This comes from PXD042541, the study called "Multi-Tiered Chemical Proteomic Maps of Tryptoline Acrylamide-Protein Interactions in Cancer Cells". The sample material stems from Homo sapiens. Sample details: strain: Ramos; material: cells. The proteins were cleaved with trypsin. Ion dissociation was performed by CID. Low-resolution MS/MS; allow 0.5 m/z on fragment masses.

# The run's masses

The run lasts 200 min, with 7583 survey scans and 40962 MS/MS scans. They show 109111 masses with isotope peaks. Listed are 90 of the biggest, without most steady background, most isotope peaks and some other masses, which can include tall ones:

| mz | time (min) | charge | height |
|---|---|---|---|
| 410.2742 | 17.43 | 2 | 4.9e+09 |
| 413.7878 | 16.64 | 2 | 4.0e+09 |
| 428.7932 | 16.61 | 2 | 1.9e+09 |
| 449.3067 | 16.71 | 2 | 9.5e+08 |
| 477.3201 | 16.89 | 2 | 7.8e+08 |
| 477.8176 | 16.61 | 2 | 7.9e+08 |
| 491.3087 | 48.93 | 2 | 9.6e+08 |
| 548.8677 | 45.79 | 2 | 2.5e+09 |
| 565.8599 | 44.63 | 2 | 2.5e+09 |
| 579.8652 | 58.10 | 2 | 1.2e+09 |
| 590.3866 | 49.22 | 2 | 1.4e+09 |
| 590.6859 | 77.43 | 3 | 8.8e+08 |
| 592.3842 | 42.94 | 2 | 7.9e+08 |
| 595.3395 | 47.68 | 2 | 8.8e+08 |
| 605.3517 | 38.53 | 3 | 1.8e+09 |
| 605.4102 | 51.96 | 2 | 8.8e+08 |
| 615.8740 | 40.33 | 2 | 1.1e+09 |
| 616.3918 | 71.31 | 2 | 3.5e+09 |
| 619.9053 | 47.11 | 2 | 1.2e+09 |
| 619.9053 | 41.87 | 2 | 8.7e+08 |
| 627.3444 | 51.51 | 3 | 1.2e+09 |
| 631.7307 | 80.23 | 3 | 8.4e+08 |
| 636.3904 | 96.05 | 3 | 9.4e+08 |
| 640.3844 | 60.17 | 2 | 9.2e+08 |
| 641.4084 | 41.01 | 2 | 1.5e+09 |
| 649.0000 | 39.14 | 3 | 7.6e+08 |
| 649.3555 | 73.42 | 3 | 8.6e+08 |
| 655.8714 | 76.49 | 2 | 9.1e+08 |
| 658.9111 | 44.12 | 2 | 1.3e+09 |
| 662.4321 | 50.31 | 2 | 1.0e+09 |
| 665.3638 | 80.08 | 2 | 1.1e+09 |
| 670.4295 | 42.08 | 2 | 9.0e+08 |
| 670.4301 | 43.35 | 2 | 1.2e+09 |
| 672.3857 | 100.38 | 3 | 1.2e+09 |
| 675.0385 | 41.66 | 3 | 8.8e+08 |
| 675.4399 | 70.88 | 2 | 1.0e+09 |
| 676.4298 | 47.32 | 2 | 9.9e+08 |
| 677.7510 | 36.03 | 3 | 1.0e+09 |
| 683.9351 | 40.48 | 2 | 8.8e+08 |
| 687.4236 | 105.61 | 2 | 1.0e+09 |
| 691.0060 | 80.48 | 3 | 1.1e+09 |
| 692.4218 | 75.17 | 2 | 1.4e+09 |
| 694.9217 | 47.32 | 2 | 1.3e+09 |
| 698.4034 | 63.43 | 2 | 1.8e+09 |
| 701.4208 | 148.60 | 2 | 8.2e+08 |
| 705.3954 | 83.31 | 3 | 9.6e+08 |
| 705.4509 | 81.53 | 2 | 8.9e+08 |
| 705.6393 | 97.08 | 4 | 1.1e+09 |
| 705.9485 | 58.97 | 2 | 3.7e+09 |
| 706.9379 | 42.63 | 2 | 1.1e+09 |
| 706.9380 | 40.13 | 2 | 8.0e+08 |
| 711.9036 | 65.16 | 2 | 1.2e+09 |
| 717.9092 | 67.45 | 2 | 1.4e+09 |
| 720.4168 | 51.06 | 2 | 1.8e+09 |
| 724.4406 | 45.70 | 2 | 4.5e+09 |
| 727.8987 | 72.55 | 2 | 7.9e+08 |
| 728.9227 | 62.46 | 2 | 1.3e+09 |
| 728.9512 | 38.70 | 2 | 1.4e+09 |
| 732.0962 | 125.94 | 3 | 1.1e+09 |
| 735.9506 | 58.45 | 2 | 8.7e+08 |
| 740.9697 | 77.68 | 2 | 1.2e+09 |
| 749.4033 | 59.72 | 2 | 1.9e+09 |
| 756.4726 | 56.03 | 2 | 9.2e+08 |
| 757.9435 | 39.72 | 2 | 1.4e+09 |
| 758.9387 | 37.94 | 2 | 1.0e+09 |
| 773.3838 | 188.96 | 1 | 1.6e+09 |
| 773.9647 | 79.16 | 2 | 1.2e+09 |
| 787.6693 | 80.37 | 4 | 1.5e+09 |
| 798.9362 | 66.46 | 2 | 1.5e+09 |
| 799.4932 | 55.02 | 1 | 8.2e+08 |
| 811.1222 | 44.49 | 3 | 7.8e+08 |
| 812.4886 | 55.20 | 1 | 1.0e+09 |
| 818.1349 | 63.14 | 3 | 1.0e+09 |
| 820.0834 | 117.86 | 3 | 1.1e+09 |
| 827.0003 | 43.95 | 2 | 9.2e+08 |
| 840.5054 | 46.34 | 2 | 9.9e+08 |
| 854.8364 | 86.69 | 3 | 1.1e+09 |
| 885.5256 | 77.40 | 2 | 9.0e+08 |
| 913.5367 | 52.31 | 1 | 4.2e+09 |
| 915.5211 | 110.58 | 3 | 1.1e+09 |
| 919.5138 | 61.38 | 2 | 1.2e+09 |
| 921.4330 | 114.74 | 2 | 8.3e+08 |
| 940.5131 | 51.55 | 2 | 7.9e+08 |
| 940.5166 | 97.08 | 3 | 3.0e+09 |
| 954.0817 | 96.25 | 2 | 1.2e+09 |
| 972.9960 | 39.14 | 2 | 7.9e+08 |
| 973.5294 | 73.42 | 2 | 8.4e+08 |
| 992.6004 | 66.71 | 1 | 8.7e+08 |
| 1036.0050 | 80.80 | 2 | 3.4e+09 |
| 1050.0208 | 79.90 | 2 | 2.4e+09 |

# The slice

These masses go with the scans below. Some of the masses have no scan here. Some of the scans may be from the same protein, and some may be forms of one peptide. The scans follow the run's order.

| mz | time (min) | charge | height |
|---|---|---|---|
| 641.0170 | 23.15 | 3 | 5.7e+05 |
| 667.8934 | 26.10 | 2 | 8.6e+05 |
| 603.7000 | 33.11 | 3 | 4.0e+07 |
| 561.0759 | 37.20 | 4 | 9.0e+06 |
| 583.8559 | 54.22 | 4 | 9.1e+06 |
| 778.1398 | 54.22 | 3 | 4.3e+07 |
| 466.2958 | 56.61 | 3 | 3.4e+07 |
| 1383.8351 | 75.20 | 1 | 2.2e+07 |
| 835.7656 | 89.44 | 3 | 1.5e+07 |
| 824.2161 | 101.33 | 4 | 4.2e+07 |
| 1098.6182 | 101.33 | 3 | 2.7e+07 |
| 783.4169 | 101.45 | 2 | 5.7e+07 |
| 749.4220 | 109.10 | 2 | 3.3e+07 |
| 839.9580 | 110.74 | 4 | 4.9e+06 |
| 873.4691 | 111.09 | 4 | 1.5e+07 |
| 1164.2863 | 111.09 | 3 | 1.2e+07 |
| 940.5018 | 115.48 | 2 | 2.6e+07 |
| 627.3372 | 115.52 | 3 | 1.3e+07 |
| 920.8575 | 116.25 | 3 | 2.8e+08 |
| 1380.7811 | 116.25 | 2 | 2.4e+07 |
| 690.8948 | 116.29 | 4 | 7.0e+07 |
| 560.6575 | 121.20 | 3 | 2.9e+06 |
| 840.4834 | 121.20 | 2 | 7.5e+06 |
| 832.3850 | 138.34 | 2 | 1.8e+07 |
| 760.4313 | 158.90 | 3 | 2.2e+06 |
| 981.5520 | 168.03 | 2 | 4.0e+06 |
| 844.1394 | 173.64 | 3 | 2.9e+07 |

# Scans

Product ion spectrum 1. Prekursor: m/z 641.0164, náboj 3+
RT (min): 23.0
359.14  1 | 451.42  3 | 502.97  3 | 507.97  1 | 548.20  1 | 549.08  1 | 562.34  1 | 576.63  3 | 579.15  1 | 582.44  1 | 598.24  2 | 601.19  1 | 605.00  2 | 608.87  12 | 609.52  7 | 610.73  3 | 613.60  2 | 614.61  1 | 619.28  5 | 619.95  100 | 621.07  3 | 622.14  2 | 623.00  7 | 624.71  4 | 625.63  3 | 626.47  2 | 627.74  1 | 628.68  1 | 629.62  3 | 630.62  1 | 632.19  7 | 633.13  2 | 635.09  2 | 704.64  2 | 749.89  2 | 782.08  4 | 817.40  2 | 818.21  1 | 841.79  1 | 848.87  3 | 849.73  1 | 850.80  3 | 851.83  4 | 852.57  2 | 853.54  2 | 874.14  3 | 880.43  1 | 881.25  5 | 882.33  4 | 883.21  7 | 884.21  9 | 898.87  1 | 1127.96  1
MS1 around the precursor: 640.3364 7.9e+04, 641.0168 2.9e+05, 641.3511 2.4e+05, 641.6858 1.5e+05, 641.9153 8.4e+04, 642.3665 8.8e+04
Annotation: none made
Peptide call: unidentified

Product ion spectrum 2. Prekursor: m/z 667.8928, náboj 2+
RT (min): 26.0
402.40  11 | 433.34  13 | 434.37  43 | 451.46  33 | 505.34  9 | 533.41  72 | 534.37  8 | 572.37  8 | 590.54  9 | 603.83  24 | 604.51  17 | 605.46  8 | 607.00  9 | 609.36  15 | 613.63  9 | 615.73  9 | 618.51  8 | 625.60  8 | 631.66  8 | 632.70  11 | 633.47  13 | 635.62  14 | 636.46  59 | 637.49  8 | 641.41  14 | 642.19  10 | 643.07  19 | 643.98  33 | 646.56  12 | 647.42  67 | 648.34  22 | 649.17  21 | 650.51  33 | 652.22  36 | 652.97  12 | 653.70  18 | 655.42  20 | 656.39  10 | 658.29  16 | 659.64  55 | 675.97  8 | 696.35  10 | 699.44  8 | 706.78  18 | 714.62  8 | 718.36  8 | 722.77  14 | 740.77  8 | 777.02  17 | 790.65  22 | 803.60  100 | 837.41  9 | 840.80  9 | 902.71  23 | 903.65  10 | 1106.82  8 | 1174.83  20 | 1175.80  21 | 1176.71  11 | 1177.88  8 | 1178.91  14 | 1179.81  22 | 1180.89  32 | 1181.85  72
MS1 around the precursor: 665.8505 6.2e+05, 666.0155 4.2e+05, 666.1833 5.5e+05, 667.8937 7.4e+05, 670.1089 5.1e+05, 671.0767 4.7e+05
Annotation: y7 = 718.36 | b1 = 433.34 | y6-H2O = 572.37
Peptide call: [TMTpro]-QLAQTGSLGR
Match probability: 0.30
Next best: anything else 0.70
Protein: SH3 domain-binding protein 1 (SH3BP1, Q9Y3L3), if the peptide is right

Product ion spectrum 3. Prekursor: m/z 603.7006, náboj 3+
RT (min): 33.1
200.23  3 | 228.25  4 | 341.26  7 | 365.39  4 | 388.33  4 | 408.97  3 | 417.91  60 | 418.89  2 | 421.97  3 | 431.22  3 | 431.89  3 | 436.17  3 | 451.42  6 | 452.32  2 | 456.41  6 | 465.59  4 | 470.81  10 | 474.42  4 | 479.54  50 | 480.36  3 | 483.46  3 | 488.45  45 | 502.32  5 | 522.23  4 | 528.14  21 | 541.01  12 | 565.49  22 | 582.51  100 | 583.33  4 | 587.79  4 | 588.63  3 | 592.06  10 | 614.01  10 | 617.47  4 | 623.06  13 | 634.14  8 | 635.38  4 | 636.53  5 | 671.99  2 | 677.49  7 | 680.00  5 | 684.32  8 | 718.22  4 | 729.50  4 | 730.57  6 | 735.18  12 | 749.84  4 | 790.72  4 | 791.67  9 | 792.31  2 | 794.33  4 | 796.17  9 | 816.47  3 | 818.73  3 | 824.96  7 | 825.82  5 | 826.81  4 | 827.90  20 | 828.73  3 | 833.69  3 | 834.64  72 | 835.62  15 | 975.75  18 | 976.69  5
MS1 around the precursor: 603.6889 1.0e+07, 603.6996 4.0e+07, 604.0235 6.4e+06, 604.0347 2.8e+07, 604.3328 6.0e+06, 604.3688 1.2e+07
Annotation: y1 = 451.42 | y2 = 565.49 | y3 = 636.53 | y5 = 834.64 | y5(2+) = 417.91 | y6(2+) = 634.14 | y7(2+) = 677.49 | y8(2+) = 735.18 | y9(2+) = 791.67 | b2 = 228.25 | b3 = 341.26 | b4 = 456.41 | b6 = 975.75 | b6(2+) = 488.45 | b9(2+) = 623.06 | b10(2+) = 680.00 | b6-H2O(2+) = 479.54 | b9-H2O(2+) = 614.01 | a2 = 200.23 | b7-H2O(2+) or y9(3+) = 528.14 | y1 iso1 = 452.32 | y5 iso1 = 835.62 | b6 iso1 = 976.69
Peptide call: NILDSK[TMTpro]PTANK[TMTpro]
Match probability: 0.99
Protein: Coronin-1C (CORO1C, Q9ULV4)

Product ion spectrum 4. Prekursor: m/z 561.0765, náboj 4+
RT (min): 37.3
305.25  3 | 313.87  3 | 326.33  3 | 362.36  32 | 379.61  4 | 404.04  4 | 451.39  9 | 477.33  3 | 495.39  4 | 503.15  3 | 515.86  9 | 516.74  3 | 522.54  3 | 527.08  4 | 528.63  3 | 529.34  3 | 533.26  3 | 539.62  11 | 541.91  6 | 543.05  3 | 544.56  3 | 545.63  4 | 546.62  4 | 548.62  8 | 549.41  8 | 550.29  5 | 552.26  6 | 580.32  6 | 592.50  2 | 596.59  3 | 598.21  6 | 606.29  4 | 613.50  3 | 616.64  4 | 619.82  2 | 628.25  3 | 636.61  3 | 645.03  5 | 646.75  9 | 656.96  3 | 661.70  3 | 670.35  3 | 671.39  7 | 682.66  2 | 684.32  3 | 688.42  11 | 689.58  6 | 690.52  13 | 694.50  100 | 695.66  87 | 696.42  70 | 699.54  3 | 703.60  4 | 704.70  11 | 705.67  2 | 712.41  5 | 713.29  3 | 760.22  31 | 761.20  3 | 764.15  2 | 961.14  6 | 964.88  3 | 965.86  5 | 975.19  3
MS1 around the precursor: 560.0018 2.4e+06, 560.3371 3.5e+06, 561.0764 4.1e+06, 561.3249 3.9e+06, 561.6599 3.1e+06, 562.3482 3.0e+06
Annotation: y1 = 451.39 | y3(2+) = 515.86 | y7(2+) = 760.22 | b3(2+) = 362.36
Peptide call: [TMTpro]-RFDTEEEFK[TMTpro]K[TMTpro]
Match probability: 0.95
Protein: Arginine--tRNA ligase, cytoplasmic (RARS1, P54136)

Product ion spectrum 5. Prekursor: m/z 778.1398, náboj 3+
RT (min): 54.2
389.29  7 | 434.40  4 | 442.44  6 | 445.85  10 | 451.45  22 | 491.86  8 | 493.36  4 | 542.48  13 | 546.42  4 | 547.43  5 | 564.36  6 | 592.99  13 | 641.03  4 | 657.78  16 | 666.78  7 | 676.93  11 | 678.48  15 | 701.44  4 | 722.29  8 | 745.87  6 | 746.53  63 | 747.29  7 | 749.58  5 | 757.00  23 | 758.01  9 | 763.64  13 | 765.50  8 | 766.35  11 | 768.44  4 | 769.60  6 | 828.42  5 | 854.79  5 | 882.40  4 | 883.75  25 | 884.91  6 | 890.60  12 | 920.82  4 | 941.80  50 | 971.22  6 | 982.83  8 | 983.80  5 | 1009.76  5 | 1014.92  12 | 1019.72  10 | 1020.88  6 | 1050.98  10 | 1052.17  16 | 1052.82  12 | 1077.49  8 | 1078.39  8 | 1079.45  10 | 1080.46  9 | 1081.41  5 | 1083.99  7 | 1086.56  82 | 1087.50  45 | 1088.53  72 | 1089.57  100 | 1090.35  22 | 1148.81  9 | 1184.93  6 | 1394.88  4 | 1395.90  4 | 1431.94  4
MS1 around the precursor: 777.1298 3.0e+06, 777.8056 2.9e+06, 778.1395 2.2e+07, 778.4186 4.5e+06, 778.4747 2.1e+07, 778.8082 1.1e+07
Annotation: y1 = 451.45 | y2 = 883.75 | y2(2+) = 442.44 | y3 = 982.83 | y3(2+) = 491.86 | y4 = 1083.99 | y4(2+) = 542.48 | y5 = 1184.93 | y5(2+) = 592.99 | y6(2+) = 657.78 | y7(2+) = 722.29 | y11(2+) = 920.82 | y12(2+) = 971.22 | b2 = 493.36 | b3 = 564.36 | b4 = 678.48 | b6 = 890.60 | b6(2+) = 445.85 | b7 = 1019.72 | b8 = 1148.81 | b12(2+) = 941.80 | y1-NH3 = 434.40 | y8-H2O(2+) = 769.60 | b3-H2O = 546.42 | b11-H2O = 1431.94 | a5 = 749.58 | y2 iso1 = 884.91 | y3 iso1 = 983.80 | b7 iso1 = 1020.88
Peptide call: [TMTpro]-STANVLEETTVK[TMTpro]K[TMTpro]
Match probability: 0.99
Protein: Remodeling and spacing factor 1 (RSF1, Q96T23)

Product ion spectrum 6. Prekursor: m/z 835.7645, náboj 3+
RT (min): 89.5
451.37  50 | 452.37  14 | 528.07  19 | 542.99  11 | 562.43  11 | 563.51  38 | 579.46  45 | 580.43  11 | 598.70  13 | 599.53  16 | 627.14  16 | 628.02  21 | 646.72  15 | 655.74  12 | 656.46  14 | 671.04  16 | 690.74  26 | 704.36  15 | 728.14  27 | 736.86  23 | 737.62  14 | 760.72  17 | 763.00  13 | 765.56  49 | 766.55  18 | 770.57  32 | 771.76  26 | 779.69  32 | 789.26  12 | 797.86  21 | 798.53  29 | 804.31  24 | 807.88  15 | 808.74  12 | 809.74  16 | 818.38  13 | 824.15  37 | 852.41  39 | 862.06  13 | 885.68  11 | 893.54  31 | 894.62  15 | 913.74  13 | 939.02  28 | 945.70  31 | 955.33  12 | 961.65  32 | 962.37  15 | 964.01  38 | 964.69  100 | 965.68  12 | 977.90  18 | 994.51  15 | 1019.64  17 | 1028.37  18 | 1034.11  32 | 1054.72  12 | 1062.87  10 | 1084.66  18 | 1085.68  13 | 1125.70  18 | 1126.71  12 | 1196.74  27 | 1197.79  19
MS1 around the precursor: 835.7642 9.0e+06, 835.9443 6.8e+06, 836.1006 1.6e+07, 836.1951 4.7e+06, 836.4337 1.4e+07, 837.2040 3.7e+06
Annotation: y1 = 451.37 | y2 = 579.46 | y3 = 765.56 | y4 = 893.54 | y5 = 964.69 | y9(2+) = 627.14 | y10(2+) = 655.74 | y17(2+) = 962.37 | b8 = 1125.70 | b8(2+) = 563.51 | b9 = 1196.74 | b11(2+) = 671.04 | b13(2+) = 728.14 | b17(2+) = 964.01 | y2-NH3 = 562.43 | y2 iso1 = 580.43 | y3 iso1 = 766.55 | y4 iso1 = 894.62 | y5 iso1 = 965.68 | b8 iso1 = 1126.71 | b9 iso1 = 1197.79
Peptide call: [TMTpro]-FMVADDAAAGSGGSAQWQK[TMTpro]
Match probability: 0.99
Protein: SH2B adapter protein 2 (SH2B2, O14492)

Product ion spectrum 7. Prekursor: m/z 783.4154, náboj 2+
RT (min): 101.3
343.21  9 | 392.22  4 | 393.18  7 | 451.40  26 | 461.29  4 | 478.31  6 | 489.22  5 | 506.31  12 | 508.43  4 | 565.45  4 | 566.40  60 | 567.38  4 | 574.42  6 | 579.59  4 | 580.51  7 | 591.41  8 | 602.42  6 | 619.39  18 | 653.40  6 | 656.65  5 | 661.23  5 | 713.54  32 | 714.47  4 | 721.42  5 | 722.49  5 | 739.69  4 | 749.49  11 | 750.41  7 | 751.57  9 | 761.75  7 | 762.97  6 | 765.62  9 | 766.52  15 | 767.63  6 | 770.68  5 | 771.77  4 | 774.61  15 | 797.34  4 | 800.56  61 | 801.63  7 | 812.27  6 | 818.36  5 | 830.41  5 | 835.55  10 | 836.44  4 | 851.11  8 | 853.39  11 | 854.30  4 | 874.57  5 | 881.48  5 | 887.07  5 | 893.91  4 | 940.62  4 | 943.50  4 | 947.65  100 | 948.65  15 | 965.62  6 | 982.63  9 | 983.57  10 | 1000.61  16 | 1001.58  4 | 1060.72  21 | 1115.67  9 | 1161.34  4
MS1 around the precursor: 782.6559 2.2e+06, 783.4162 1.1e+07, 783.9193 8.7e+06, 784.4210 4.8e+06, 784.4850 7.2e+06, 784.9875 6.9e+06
Annotation: y1 = 451.40 | y2 = 566.40 | y3 = 713.54 | y4 = 800.56 | y5 = 947.65 | y6 = 1060.72 | b3 = 343.21 | b4 = 506.31 | b5 = 619.39 | b6 = 766.52 | b7 = 853.39 | b8 = 1000.61 | b9 = 1115.67 | b4-NH3 = 489.22 | b5-NH3 = 602.42 | b6-NH3 = 749.49 | b7-H2O = 835.55 | b8-H2O = 982.63 | b8-NH3 = 983.57 | a4 = 478.31 | a5 = 591.41 | prec-H2O(2+) = 774.61 | y2 iso1 = 567.38 | y3 iso1 = 714.47 | b6 iso1 = 767.63 | y4 iso1 = 801.63 | b7 iso1 = 854.30 | y5 iso1 = 948.65 | b8 iso1 = 1001.58
Peptide call: LNDYIFSFDK[TMTpro]
Match probability: 0.99
Protein: Arginine--tRNA ligase, cytoplasmic (RARS1, P54136)

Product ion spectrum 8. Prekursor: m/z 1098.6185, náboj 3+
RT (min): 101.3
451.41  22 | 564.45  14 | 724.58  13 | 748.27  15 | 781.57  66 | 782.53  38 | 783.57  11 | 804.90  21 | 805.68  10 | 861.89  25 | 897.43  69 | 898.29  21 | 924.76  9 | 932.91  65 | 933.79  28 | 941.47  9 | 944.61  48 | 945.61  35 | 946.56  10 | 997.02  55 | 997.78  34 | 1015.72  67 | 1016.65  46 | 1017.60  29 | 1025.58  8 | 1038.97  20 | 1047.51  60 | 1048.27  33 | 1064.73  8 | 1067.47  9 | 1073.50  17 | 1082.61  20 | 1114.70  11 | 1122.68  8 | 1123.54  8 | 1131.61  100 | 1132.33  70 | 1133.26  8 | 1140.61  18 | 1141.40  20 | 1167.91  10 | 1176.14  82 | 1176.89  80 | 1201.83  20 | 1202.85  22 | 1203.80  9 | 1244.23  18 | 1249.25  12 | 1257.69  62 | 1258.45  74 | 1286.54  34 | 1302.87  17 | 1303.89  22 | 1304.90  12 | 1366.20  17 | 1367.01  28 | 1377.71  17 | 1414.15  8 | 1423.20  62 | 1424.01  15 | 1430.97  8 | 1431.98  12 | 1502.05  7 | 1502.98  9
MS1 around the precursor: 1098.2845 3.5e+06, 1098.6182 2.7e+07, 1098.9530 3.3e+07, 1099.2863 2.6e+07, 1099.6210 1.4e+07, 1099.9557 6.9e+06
Annotation: y1 = 451.41 | y2 = 564.45 | y3 = 724.58 | y4 = 781.57 | y5 = 944.61 | y6 = 1015.72 | y7 = 1114.70 | y8 = 1201.83 | y9 = 1302.87 | y10 = 1430.97 | y11 = 1502.05 | b4 = 1064.73 | b8(2+) = 748.27 | b9(2+) = 804.90 | b10(2+) = 861.89 | b11(2+) = 897.43 | b12(2+) = 932.91 | b13(2+) = 997.02 | b14(2+) = 1047.51 | b16(2+) = 1140.61 | b17(2+) = 1176.14 | b20(2+) or b7 = 1366.20 | y4 iso1 = 782.53 | y5 iso1 = 945.61 | y6 iso1 = 1016.65 | y11 iso1 = 1502.98
Peptide call: [TMTpro]-DK[TMTpro]VLTAEELNAAQTSVAYGC[Carbamidomethyl]IK[TMTpro]
Match probability: 0.99
Protein: Arginine--tRNA ligase, cytoplasmic (RARS1, P54136)

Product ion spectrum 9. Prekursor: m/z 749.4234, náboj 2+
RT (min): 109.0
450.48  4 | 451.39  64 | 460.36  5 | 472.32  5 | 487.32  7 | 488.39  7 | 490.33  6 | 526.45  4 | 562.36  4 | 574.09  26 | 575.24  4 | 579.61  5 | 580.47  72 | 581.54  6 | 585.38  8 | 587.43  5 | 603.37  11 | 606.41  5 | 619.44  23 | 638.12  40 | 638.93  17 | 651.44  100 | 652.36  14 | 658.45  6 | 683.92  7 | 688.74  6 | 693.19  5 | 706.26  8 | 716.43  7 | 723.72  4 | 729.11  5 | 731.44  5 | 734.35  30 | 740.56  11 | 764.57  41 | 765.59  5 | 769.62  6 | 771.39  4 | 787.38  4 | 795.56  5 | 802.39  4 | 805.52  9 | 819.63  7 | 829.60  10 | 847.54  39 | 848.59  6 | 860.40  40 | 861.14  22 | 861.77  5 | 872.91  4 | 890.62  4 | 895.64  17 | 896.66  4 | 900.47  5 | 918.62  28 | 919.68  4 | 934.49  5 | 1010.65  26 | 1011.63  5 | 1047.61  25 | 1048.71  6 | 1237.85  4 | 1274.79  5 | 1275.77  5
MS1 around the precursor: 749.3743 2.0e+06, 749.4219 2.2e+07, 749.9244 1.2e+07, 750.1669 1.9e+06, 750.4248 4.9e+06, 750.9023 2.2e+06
Annotation: y1 = 451.39 | y2 = 580.47 | y3 = 651.44 | y4 = 764.57 | y5 = 895.64 | y6 = 1010.65 | y9 = 1237.85 | y9(2+) = 619.44 | b5 = 488.39 | b6 = 603.37 | b7 = 734.35 | b8 = 847.54 | b9 = 918.62 | b10 = 1047.61 | b6-H2O = 585.38 | b7-H2O = 716.43 | b8-H2O = 829.60 | b9-H2O = 900.47 | a5 = 460.36 | prec-H2O(2+) = 740.56 | y2 iso1 = 581.54 | y3 iso1 = 652.36 | y4 iso1 = 765.59 | b8 iso1 = 848.59 | y5 iso1 = 896.66 | b9 iso1 = 919.68 | y6 iso1 = 1011.63 | b10 iso1 = 1048.71
Peptide call: IFGGLDMLAEK[TMTpro]
Match probability: 0.99
Protein: Acidic leucine-rich nuclear phosphoprotein 32 family member B (ANP32B, Q92688)

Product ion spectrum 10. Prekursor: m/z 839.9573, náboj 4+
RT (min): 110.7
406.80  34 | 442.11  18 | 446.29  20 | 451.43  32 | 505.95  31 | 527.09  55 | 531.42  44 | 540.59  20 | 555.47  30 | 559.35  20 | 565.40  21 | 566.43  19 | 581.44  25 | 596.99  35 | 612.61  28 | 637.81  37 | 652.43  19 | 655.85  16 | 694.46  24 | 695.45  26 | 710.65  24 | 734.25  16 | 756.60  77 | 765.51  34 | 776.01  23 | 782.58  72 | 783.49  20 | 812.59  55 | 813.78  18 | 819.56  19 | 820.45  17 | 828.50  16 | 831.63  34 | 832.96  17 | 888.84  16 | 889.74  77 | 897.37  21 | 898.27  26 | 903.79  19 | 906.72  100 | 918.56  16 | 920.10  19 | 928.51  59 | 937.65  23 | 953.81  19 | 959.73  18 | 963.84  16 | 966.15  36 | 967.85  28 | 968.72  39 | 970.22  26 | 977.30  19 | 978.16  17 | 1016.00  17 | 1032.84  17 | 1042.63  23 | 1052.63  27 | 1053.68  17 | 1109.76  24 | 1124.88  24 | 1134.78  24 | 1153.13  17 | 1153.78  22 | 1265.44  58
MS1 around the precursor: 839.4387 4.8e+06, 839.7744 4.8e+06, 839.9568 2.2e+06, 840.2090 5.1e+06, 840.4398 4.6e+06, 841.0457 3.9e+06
Annotation: y9 = 1052.63 | y10 = 1109.76 | b1 = 442.11 | b3 = 652.43 | b6(2+) = 505.95 | b7(2+) = 581.44 | b8(2+) = 637.81 | b10(2+) = 918.56 | b12(2+) = 1032.84 | b14(2+) = 1124.88 | b15(2+) = 1153.13 | y8-H2O = 937.65 | y9(2+) or a2 = 527.09 | b2 or y10(2+) = 555.47 | y9 iso1 = 1053.68
Peptide call: [TMTpro]-HLPDNEC[Trioxidation]IEK[TMTpro]VEIAGPGFINVHLR
Match probability: 0.85
Next best: anything else 0.15
Protein: Arginine--tRNA ligase, cytoplasmic (RARS1, P54136)

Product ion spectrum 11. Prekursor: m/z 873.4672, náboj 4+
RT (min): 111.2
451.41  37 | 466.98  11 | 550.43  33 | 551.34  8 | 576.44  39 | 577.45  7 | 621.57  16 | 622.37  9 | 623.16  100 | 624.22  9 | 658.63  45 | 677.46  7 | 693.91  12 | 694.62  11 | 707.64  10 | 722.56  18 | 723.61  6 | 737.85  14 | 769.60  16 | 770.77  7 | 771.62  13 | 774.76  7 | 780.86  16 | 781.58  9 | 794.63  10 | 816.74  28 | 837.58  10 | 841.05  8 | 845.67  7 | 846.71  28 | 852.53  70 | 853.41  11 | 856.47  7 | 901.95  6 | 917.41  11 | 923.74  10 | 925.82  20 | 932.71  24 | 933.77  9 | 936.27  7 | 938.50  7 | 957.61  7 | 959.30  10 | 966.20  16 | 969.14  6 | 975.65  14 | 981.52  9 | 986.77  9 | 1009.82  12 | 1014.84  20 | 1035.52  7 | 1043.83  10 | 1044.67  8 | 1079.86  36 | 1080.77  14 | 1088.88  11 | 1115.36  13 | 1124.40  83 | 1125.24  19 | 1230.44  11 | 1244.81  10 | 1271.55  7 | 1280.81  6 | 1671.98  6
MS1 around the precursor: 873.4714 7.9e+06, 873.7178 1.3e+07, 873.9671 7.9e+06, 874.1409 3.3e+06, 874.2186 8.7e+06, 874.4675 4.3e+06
Annotation: y1 = 451.41 | y2 = 550.43 | y3 = 621.57 | y4 = 722.56 | y6 = 932.71 | y6(2+) = 466.98 | y9 = 1244.81 | y10(2+) = 658.63 | y11(2+) = 693.91 | y14(2+) = 845.67 | y17(2+) = 959.30 | b3 = 576.44 | b16(2+) = 966.20 | b17(2+) = 1009.82 | b19(2+) = 1088.88 | y14-H2O = 1671.98 | y9(2+) or b9(2+) = 623.16 | y20-H2O(2+) or b20-H2O(2+) = 1115.36 | y20(2+) or b20(2+) = 1124.40 | y2 iso1 = 551.34 | b3 iso1 = 577.45 | y4 iso1 = 723.61 | y6 iso1 = 933.77
Peptide call: [TMTpro]-SALPYSSFSSDQGLGESSAAPSQPITAVK[TMTpro]
Match probability: 0.99
Protein: YLP motif-containing protein 1 (YLPM1, P49750)

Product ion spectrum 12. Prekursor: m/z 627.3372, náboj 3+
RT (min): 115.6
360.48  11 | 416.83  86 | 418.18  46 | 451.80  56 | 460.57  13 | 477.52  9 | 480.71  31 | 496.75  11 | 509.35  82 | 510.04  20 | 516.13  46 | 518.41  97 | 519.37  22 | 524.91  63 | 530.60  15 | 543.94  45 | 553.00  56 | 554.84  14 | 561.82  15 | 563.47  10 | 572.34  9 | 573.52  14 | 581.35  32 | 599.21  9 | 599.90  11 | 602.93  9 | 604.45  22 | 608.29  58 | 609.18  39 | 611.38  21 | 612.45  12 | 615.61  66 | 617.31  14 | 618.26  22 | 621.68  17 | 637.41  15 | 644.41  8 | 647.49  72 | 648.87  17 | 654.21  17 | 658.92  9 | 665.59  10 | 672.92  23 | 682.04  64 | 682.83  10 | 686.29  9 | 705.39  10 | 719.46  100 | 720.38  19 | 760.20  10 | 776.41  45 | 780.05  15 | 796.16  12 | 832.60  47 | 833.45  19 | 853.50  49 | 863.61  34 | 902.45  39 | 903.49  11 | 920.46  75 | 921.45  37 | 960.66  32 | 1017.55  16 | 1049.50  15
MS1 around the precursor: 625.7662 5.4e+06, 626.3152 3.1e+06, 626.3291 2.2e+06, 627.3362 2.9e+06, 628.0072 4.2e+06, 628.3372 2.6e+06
Annotation: y4 = 518.41 | y5 = 647.49 | y6 = 776.41 | y7 = 863.61 | y8 = 920.46 | y9(2+) = 524.91 | y10(2+) = 581.35 | b2 = 604.45 | b3 = 719.46 | b4 = 832.60 | b5 = 960.66 | b6(2+) = 509.35 | b7(2+) = 553.00 | b9(2+) = 682.04 | b11(2+) = 780.05 | b12(2+) = 853.50 | b7-H2O(2+) = 543.94 | b9-H2O(2+) = 672.92 | prec-H2O(3+) = 621.68 | y4 iso1 = 519.37 | b3 iso1 = 720.38 | b4 iso1 = 833.45 | y8 iso1 = 921.45
Peptide call: [TMTpro]-IWDLQGSEEPVFR
Match probability: 0.99
Protein: WD repeat-containing protein 74 (WDR74, Q6RFH5)

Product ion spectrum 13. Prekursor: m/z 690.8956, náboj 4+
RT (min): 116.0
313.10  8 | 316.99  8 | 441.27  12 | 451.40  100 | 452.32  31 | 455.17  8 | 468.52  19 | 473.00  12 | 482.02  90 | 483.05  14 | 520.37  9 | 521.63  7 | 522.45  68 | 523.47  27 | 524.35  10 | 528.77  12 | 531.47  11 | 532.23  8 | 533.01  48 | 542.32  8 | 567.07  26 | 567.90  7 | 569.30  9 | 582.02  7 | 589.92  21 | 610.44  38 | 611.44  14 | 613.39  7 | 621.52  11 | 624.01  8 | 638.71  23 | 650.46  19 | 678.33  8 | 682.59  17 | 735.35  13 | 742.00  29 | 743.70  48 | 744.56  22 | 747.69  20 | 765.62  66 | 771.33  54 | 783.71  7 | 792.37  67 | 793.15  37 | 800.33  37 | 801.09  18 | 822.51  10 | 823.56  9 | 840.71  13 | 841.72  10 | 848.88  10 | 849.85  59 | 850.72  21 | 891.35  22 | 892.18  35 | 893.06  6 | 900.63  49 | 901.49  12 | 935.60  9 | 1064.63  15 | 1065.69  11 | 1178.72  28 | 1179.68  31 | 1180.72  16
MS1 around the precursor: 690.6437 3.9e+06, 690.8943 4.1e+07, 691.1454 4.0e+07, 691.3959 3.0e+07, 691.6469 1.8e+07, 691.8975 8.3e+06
Annotation: y1 = 451.40 | y2 = 522.45 | y3 = 650.46 | y6(2+) = 482.02 | y8(2+) = 582.02 | y12(2+) = 792.37 | b3 = 610.44 | b5 = 822.51 | b6 = 935.60 | b7 = 1064.63 | b8 = 1178.72 | b12(2+) = 800.33 | b13(2+) = 849.85 | b14-H2O(2+) = 891.35 | y9(2+) or b9(2+) = 638.71 | y11(2+) or b11(2+) = 743.70 | y1 iso1 = 452.32 | y2 iso1 = 523.47 | b3 iso1 = 611.44 | b7 iso1 = 1065.69
Peptide call: [TMTpro]-AAYPDLENPPLLVTPSQQAK[TMTpro]
Match probability: 0.99
Protein: Arginine--tRNA ligase, cytoplasmic (RARS1, P54136)

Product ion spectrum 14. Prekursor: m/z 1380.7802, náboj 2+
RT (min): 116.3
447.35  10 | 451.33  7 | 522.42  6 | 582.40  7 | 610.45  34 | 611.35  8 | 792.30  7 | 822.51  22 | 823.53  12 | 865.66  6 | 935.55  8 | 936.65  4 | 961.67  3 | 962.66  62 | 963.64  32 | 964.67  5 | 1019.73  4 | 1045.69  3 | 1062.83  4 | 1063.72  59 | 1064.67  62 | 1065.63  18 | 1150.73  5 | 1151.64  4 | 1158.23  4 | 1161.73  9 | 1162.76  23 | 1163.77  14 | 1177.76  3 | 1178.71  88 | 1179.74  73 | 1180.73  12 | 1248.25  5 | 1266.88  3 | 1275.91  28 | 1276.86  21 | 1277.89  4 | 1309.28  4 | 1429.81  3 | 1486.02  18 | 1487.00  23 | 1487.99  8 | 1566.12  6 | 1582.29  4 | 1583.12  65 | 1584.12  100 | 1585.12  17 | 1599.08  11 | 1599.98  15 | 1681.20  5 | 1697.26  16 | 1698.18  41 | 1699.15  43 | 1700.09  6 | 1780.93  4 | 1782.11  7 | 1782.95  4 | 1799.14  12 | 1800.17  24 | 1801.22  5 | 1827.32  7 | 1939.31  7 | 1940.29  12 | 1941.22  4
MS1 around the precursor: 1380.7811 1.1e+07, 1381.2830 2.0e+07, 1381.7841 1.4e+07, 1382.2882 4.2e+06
Same neutral mass as scan 13, at another charge and at about the same time. The peaks in common include scan 13's b3, b5, b6, b7, b8, y1, y2 and y12(2+).
Annotation: y1 = 451.33 | y2 = 522.42 | y5 = 865.66 | y6 = 962.66 | y7 = 1063.72 | y8 = 1162.76 | y9 = 1275.91 | y11 = 1486.02 | y12 = 1583.12 | y12(2+) = 792.30 | y13 = 1697.26 | y15 = 1939.31 | b2 = 447.35 | b3 = 610.45 | b5 = 822.51 | b6 = 935.55 | b7 = 1064.67 | b8 = 1178.71 | b12 = 1599.08 | b13 = 1698.18 | b14 = 1799.14 | y7-H2O = 1045.69 | y12-NH3 = 1566.12 | b8-NH3 = 1161.73 | b14-NH3 = 1782.11 | a3 = 582.40 | a8 = 1150.73 | b3 iso1 = 611.35 | b5 iso1 = 823.53 | b6 iso1 = 936.65 | y6 iso1 = 963.64 | b7 iso1 = 1065.63 | y8 iso1 = 1163.77 | b8 iso1 = 1179.74 | y9 iso1 = 1276.86 | b13 iso1 = 1699.15 | b14-NH3 iso1 = 1782.95
Peptide call: [TMTpro]-AAYPDLENPPLLVTPSQQAK[TMTpro]
Match probability: 0.99
Protein: Arginine--tRNA ligase, cytoplasmic (RARS1, P54136)

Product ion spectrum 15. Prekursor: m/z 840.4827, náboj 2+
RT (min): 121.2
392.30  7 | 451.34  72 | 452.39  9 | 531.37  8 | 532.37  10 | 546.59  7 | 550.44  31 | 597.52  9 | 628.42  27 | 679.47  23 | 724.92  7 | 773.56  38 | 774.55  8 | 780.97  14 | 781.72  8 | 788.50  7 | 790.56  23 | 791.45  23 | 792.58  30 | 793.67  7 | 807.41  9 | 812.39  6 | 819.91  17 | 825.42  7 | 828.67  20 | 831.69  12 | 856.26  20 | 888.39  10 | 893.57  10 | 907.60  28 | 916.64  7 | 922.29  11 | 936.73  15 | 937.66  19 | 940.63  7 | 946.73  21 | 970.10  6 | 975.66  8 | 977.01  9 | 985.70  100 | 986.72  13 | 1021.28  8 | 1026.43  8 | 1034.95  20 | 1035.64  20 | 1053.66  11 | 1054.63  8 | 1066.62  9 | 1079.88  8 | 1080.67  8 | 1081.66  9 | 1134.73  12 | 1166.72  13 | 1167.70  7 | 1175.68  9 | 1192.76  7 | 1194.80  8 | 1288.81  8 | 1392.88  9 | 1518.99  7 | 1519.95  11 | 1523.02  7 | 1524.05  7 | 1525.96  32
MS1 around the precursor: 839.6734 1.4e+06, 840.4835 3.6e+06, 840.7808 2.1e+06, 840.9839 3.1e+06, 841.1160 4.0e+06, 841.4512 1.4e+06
Annotation: y7 = 773.56 | y8 = 888.39 | y11 = 1175.68 | y12 = 1288.81 | b1 = 392.30 | b4 = 679.47 | b5 = 792.58 | b6 = 907.60 | b8 = 1079.88 | b9 = 1192.76 | b11 = 1392.88 | prec-H2O(2+) = 831.69 | b5 iso1 = 793.67
Peptide call: [TMTpro]-SLSSLDTALAELR
Match probability: 0.99
Protein: SH3 domain-binding protein 1 (SH3BP1, Q9Y3L3) (or a close relative)

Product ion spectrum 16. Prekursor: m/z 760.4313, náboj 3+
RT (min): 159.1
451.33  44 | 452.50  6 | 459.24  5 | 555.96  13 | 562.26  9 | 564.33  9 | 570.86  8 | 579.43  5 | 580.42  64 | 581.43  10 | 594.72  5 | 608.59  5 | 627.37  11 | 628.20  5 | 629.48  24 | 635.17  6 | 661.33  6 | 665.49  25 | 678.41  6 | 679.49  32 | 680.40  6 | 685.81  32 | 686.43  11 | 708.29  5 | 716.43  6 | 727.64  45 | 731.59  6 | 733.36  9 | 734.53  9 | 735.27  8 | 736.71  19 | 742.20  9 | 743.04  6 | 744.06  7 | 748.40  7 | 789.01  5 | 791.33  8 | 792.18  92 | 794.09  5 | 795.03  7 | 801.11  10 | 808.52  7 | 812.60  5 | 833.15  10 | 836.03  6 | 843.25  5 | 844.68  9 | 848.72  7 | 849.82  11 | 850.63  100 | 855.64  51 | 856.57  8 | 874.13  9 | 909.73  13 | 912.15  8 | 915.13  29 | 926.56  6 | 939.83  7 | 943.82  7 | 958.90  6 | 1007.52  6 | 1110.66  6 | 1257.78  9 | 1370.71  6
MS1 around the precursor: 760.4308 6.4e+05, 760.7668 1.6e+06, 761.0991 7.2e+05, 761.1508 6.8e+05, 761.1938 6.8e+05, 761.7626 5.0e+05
Annotation: y1 = 451.33 | y2 = 580.42 | y3 = 679.49 | y4 = 808.52 | y5 = 909.73 | b7 = 1110.66 | b7(2+) = 555.96 | b8 = 1257.78 | b8(2+) = 629.48 | b9 = 1370.71 | b9(2+) = 685.81 | b10(2+) = 736.71 | b11(2+) = 801.11 | b12(2+) = 850.63 | b13(2+) = 915.13 | y2-H2O = 562.26 | b10-H2O(2+) = 727.64 | b11-H2O(2+) = 792.18 | y1 iso1 = 452.50 | y2 iso1 = 581.43 | y3 iso1 = 680.40
Peptide call: [TMTpro]-VLSLDDYFITEVEK[TMTpro]
Match probability: 0.99
Protein: YLP motif-containing protein 1 (YLPM1, P49750)

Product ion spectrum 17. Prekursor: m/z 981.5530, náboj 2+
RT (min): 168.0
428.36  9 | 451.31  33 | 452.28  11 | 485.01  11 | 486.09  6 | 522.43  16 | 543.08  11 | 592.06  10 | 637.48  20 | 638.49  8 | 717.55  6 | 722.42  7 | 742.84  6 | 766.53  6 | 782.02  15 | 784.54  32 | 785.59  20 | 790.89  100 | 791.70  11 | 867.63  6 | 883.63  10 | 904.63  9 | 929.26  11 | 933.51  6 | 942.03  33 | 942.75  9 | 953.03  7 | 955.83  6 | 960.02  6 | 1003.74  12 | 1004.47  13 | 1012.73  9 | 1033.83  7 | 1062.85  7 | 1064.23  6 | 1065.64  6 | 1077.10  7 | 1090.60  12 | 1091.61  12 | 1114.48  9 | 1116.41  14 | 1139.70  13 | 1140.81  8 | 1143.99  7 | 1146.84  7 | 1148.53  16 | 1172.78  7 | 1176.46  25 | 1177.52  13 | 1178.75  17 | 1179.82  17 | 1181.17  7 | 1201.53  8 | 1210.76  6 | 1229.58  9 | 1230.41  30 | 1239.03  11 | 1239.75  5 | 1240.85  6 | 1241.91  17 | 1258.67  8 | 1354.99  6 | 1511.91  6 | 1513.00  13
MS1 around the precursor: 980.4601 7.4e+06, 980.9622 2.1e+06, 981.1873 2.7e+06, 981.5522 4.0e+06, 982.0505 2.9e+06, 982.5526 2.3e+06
Annotation: none made
Peptide call: no reliable match

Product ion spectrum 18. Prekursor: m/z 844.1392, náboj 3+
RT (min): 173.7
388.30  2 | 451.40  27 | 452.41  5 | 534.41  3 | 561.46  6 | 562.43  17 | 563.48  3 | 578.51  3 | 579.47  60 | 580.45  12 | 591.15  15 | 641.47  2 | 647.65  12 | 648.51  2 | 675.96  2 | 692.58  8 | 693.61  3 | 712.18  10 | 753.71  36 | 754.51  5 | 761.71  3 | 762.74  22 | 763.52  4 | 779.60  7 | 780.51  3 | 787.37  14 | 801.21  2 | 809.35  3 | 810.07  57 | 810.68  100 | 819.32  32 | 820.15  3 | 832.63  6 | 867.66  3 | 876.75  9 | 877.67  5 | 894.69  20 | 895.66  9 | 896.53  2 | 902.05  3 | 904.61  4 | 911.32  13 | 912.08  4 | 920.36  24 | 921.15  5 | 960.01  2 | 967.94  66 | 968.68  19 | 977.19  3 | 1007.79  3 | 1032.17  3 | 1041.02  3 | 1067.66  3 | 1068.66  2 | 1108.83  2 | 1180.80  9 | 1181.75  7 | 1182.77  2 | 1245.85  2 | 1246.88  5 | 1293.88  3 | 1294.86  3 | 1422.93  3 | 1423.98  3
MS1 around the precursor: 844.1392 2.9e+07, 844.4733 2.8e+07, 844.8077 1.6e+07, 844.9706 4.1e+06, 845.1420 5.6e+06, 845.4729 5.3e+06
Annotation: y1 = 451.40 | y2 = 579.47 | y3 = 692.58 | y4 = 779.60 | y5 = 894.69 | y6 = 1007.79 | y7 = 1108.83 | b6 = 904.61 | b7 = 1067.66 | b8 = 1180.80 | b8(2+) = 591.15 | b9 = 1293.88 | b9(2+) = 647.65 | b10 = 1422.93 | b10(2+) = 712.18 | b11(2+) = 762.74 | b12(2+) = 819.32 | b13(2+) = 876.75 | b14(2+) = 920.36 | y2-H2O = 561.46 | y2-NH3 = 562.43 | b11-H2O(2+) = 753.71 | b12-H2O(2+) = 810.07 | b13-H2O(2+) = 867.66 | b14-H2O(2+) = 911.32 | b15-H2O(2+) = 967.94 | y1 iso1 = 452.41 | y2-NH3 iso1 = 563.48 | y2 iso1 = 580.45 | y3 iso1 = 693.61 | y4 iso1 = 780.51 | y5 iso1 = 895.66 | b7 iso1 = 1068.66 | b8 iso1 = 1181.75 | b9 iso1 = 1294.86 | b10 iso1 = 1423.98
Peptide call: [TMTpro]-VENGAEYILETIDSLQK[TMTpro]
Match probability: 0.99
Protein: SH2B adapter protein 2 (SH2B2, O14492)

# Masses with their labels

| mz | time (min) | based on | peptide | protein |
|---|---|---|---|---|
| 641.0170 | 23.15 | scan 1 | unknown | - |
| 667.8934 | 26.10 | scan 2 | [TMTpro]-QLAQTGSLGR (only a guess) | SH3BP1, if the peptide is right |
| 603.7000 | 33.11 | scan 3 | NILDSK[TMTpro]PTANK[TMTpro] | CORO1C |
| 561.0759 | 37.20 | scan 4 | [TMTpro]-RFDTEEEFK[TMTpro]K[TMTpro] | RARS1 |
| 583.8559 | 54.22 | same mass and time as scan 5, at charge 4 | [TMTpro]-STANVLEETTVK[TMTpro]K[TMTpro] | RSF1 |
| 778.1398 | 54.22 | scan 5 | [TMTpro]-STANVLEETTVK[TMTpro]K[TMTpro] | RSF1 |
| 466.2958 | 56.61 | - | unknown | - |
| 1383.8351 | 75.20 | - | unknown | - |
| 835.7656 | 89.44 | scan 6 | [TMTpro]-FMVADDAAAGSGGSAQWQK[TMTpro] | SH2B2 |
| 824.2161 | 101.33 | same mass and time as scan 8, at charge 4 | [TMTpro]-DK[TMTpro]VLTAEELNAAQTSVAYGC[Carbamidomethyl]IK[TMTpro] | RARS1 |
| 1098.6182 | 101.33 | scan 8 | [TMTpro]-DK[TMTpro]VLTAEELNAAQTSVAYGC[Carbamidomethyl]IK[TMTpro] | RARS1 |
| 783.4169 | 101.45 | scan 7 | LNDYIFSFDK[TMTpro] | RARS1 |
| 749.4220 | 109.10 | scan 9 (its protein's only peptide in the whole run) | IFGGLDMLAEK[TMTpro] | ANP32B (rests on one peptide) |
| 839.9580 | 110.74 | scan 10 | [TMTpro]-HLPDNEC[Trioxidation]IEK[TMTpro]VEIAGPGFINVHLR | RARS1 |
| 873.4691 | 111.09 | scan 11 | [TMTpro]-SALPYSSFSSDQGLGESSAAPSQPITAVK[TMTpro] | YLPM1 |
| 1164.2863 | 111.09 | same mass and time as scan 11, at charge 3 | [TMTpro]-SALPYSSFSSDQGLGESSAAPSQPITAVK[TMTpro] | YLPM1 |
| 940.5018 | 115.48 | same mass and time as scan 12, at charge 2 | [TMTpro]-IWDLQGSEEPVFR | WDR74 |
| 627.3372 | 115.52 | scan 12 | [TMTpro]-IWDLQGSEEPVFR | WDR74 |
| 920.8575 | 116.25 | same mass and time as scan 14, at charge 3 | [TMTpro]-AAYPDLENPPLLVTPSQQAK[TMTpro] | RARS1 |
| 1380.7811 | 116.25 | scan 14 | [TMTpro]-AAYPDLENPPLLVTPSQQAK[TMTpro] | RARS1 |
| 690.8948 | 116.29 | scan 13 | [TMTpro]-AAYPDLENPPLLVTPSQQAK[TMTpro] | RARS1 |
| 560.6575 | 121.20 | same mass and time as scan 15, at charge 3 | [TMTpro]-SLSSLDTALAELR | SH3BP1 (or a close relative) |
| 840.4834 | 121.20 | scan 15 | [TMTpro]-SLSSLDTALAELR | SH3BP1 (or a close relative) |
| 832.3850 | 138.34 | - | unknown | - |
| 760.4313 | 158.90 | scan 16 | [TMTpro]-VLSLDDYFITEVEK[TMTpro] | YLPM1 |
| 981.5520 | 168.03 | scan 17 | unknown | - |
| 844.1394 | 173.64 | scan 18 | [TMTpro]-VENGAEYILETIDSLQK[TMTpro] | SH2B2 |

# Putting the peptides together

- Scans 4, 7, 8, 10, 13 and 14: 5 peptides of Arginine--tRNA ligase, cytoplasmic (RARS1, P54136). These scans cover residues 90-109, 144-167, 279-288, 483-504 and 513-522 of its 660 residues.
- Scans 6 and 18: 2 peptides of SH2B adapter protein 2 (SH2B2, O14492). These scans cover residues 202-220 and 278-294 of its 632 residues.
- Scans 11 and 16: 2 peptides of YLP motif-containing protein 1 (YLPM1, P49750). These scans cover residues 707-735 and 1868-1881 of its 2146 residues.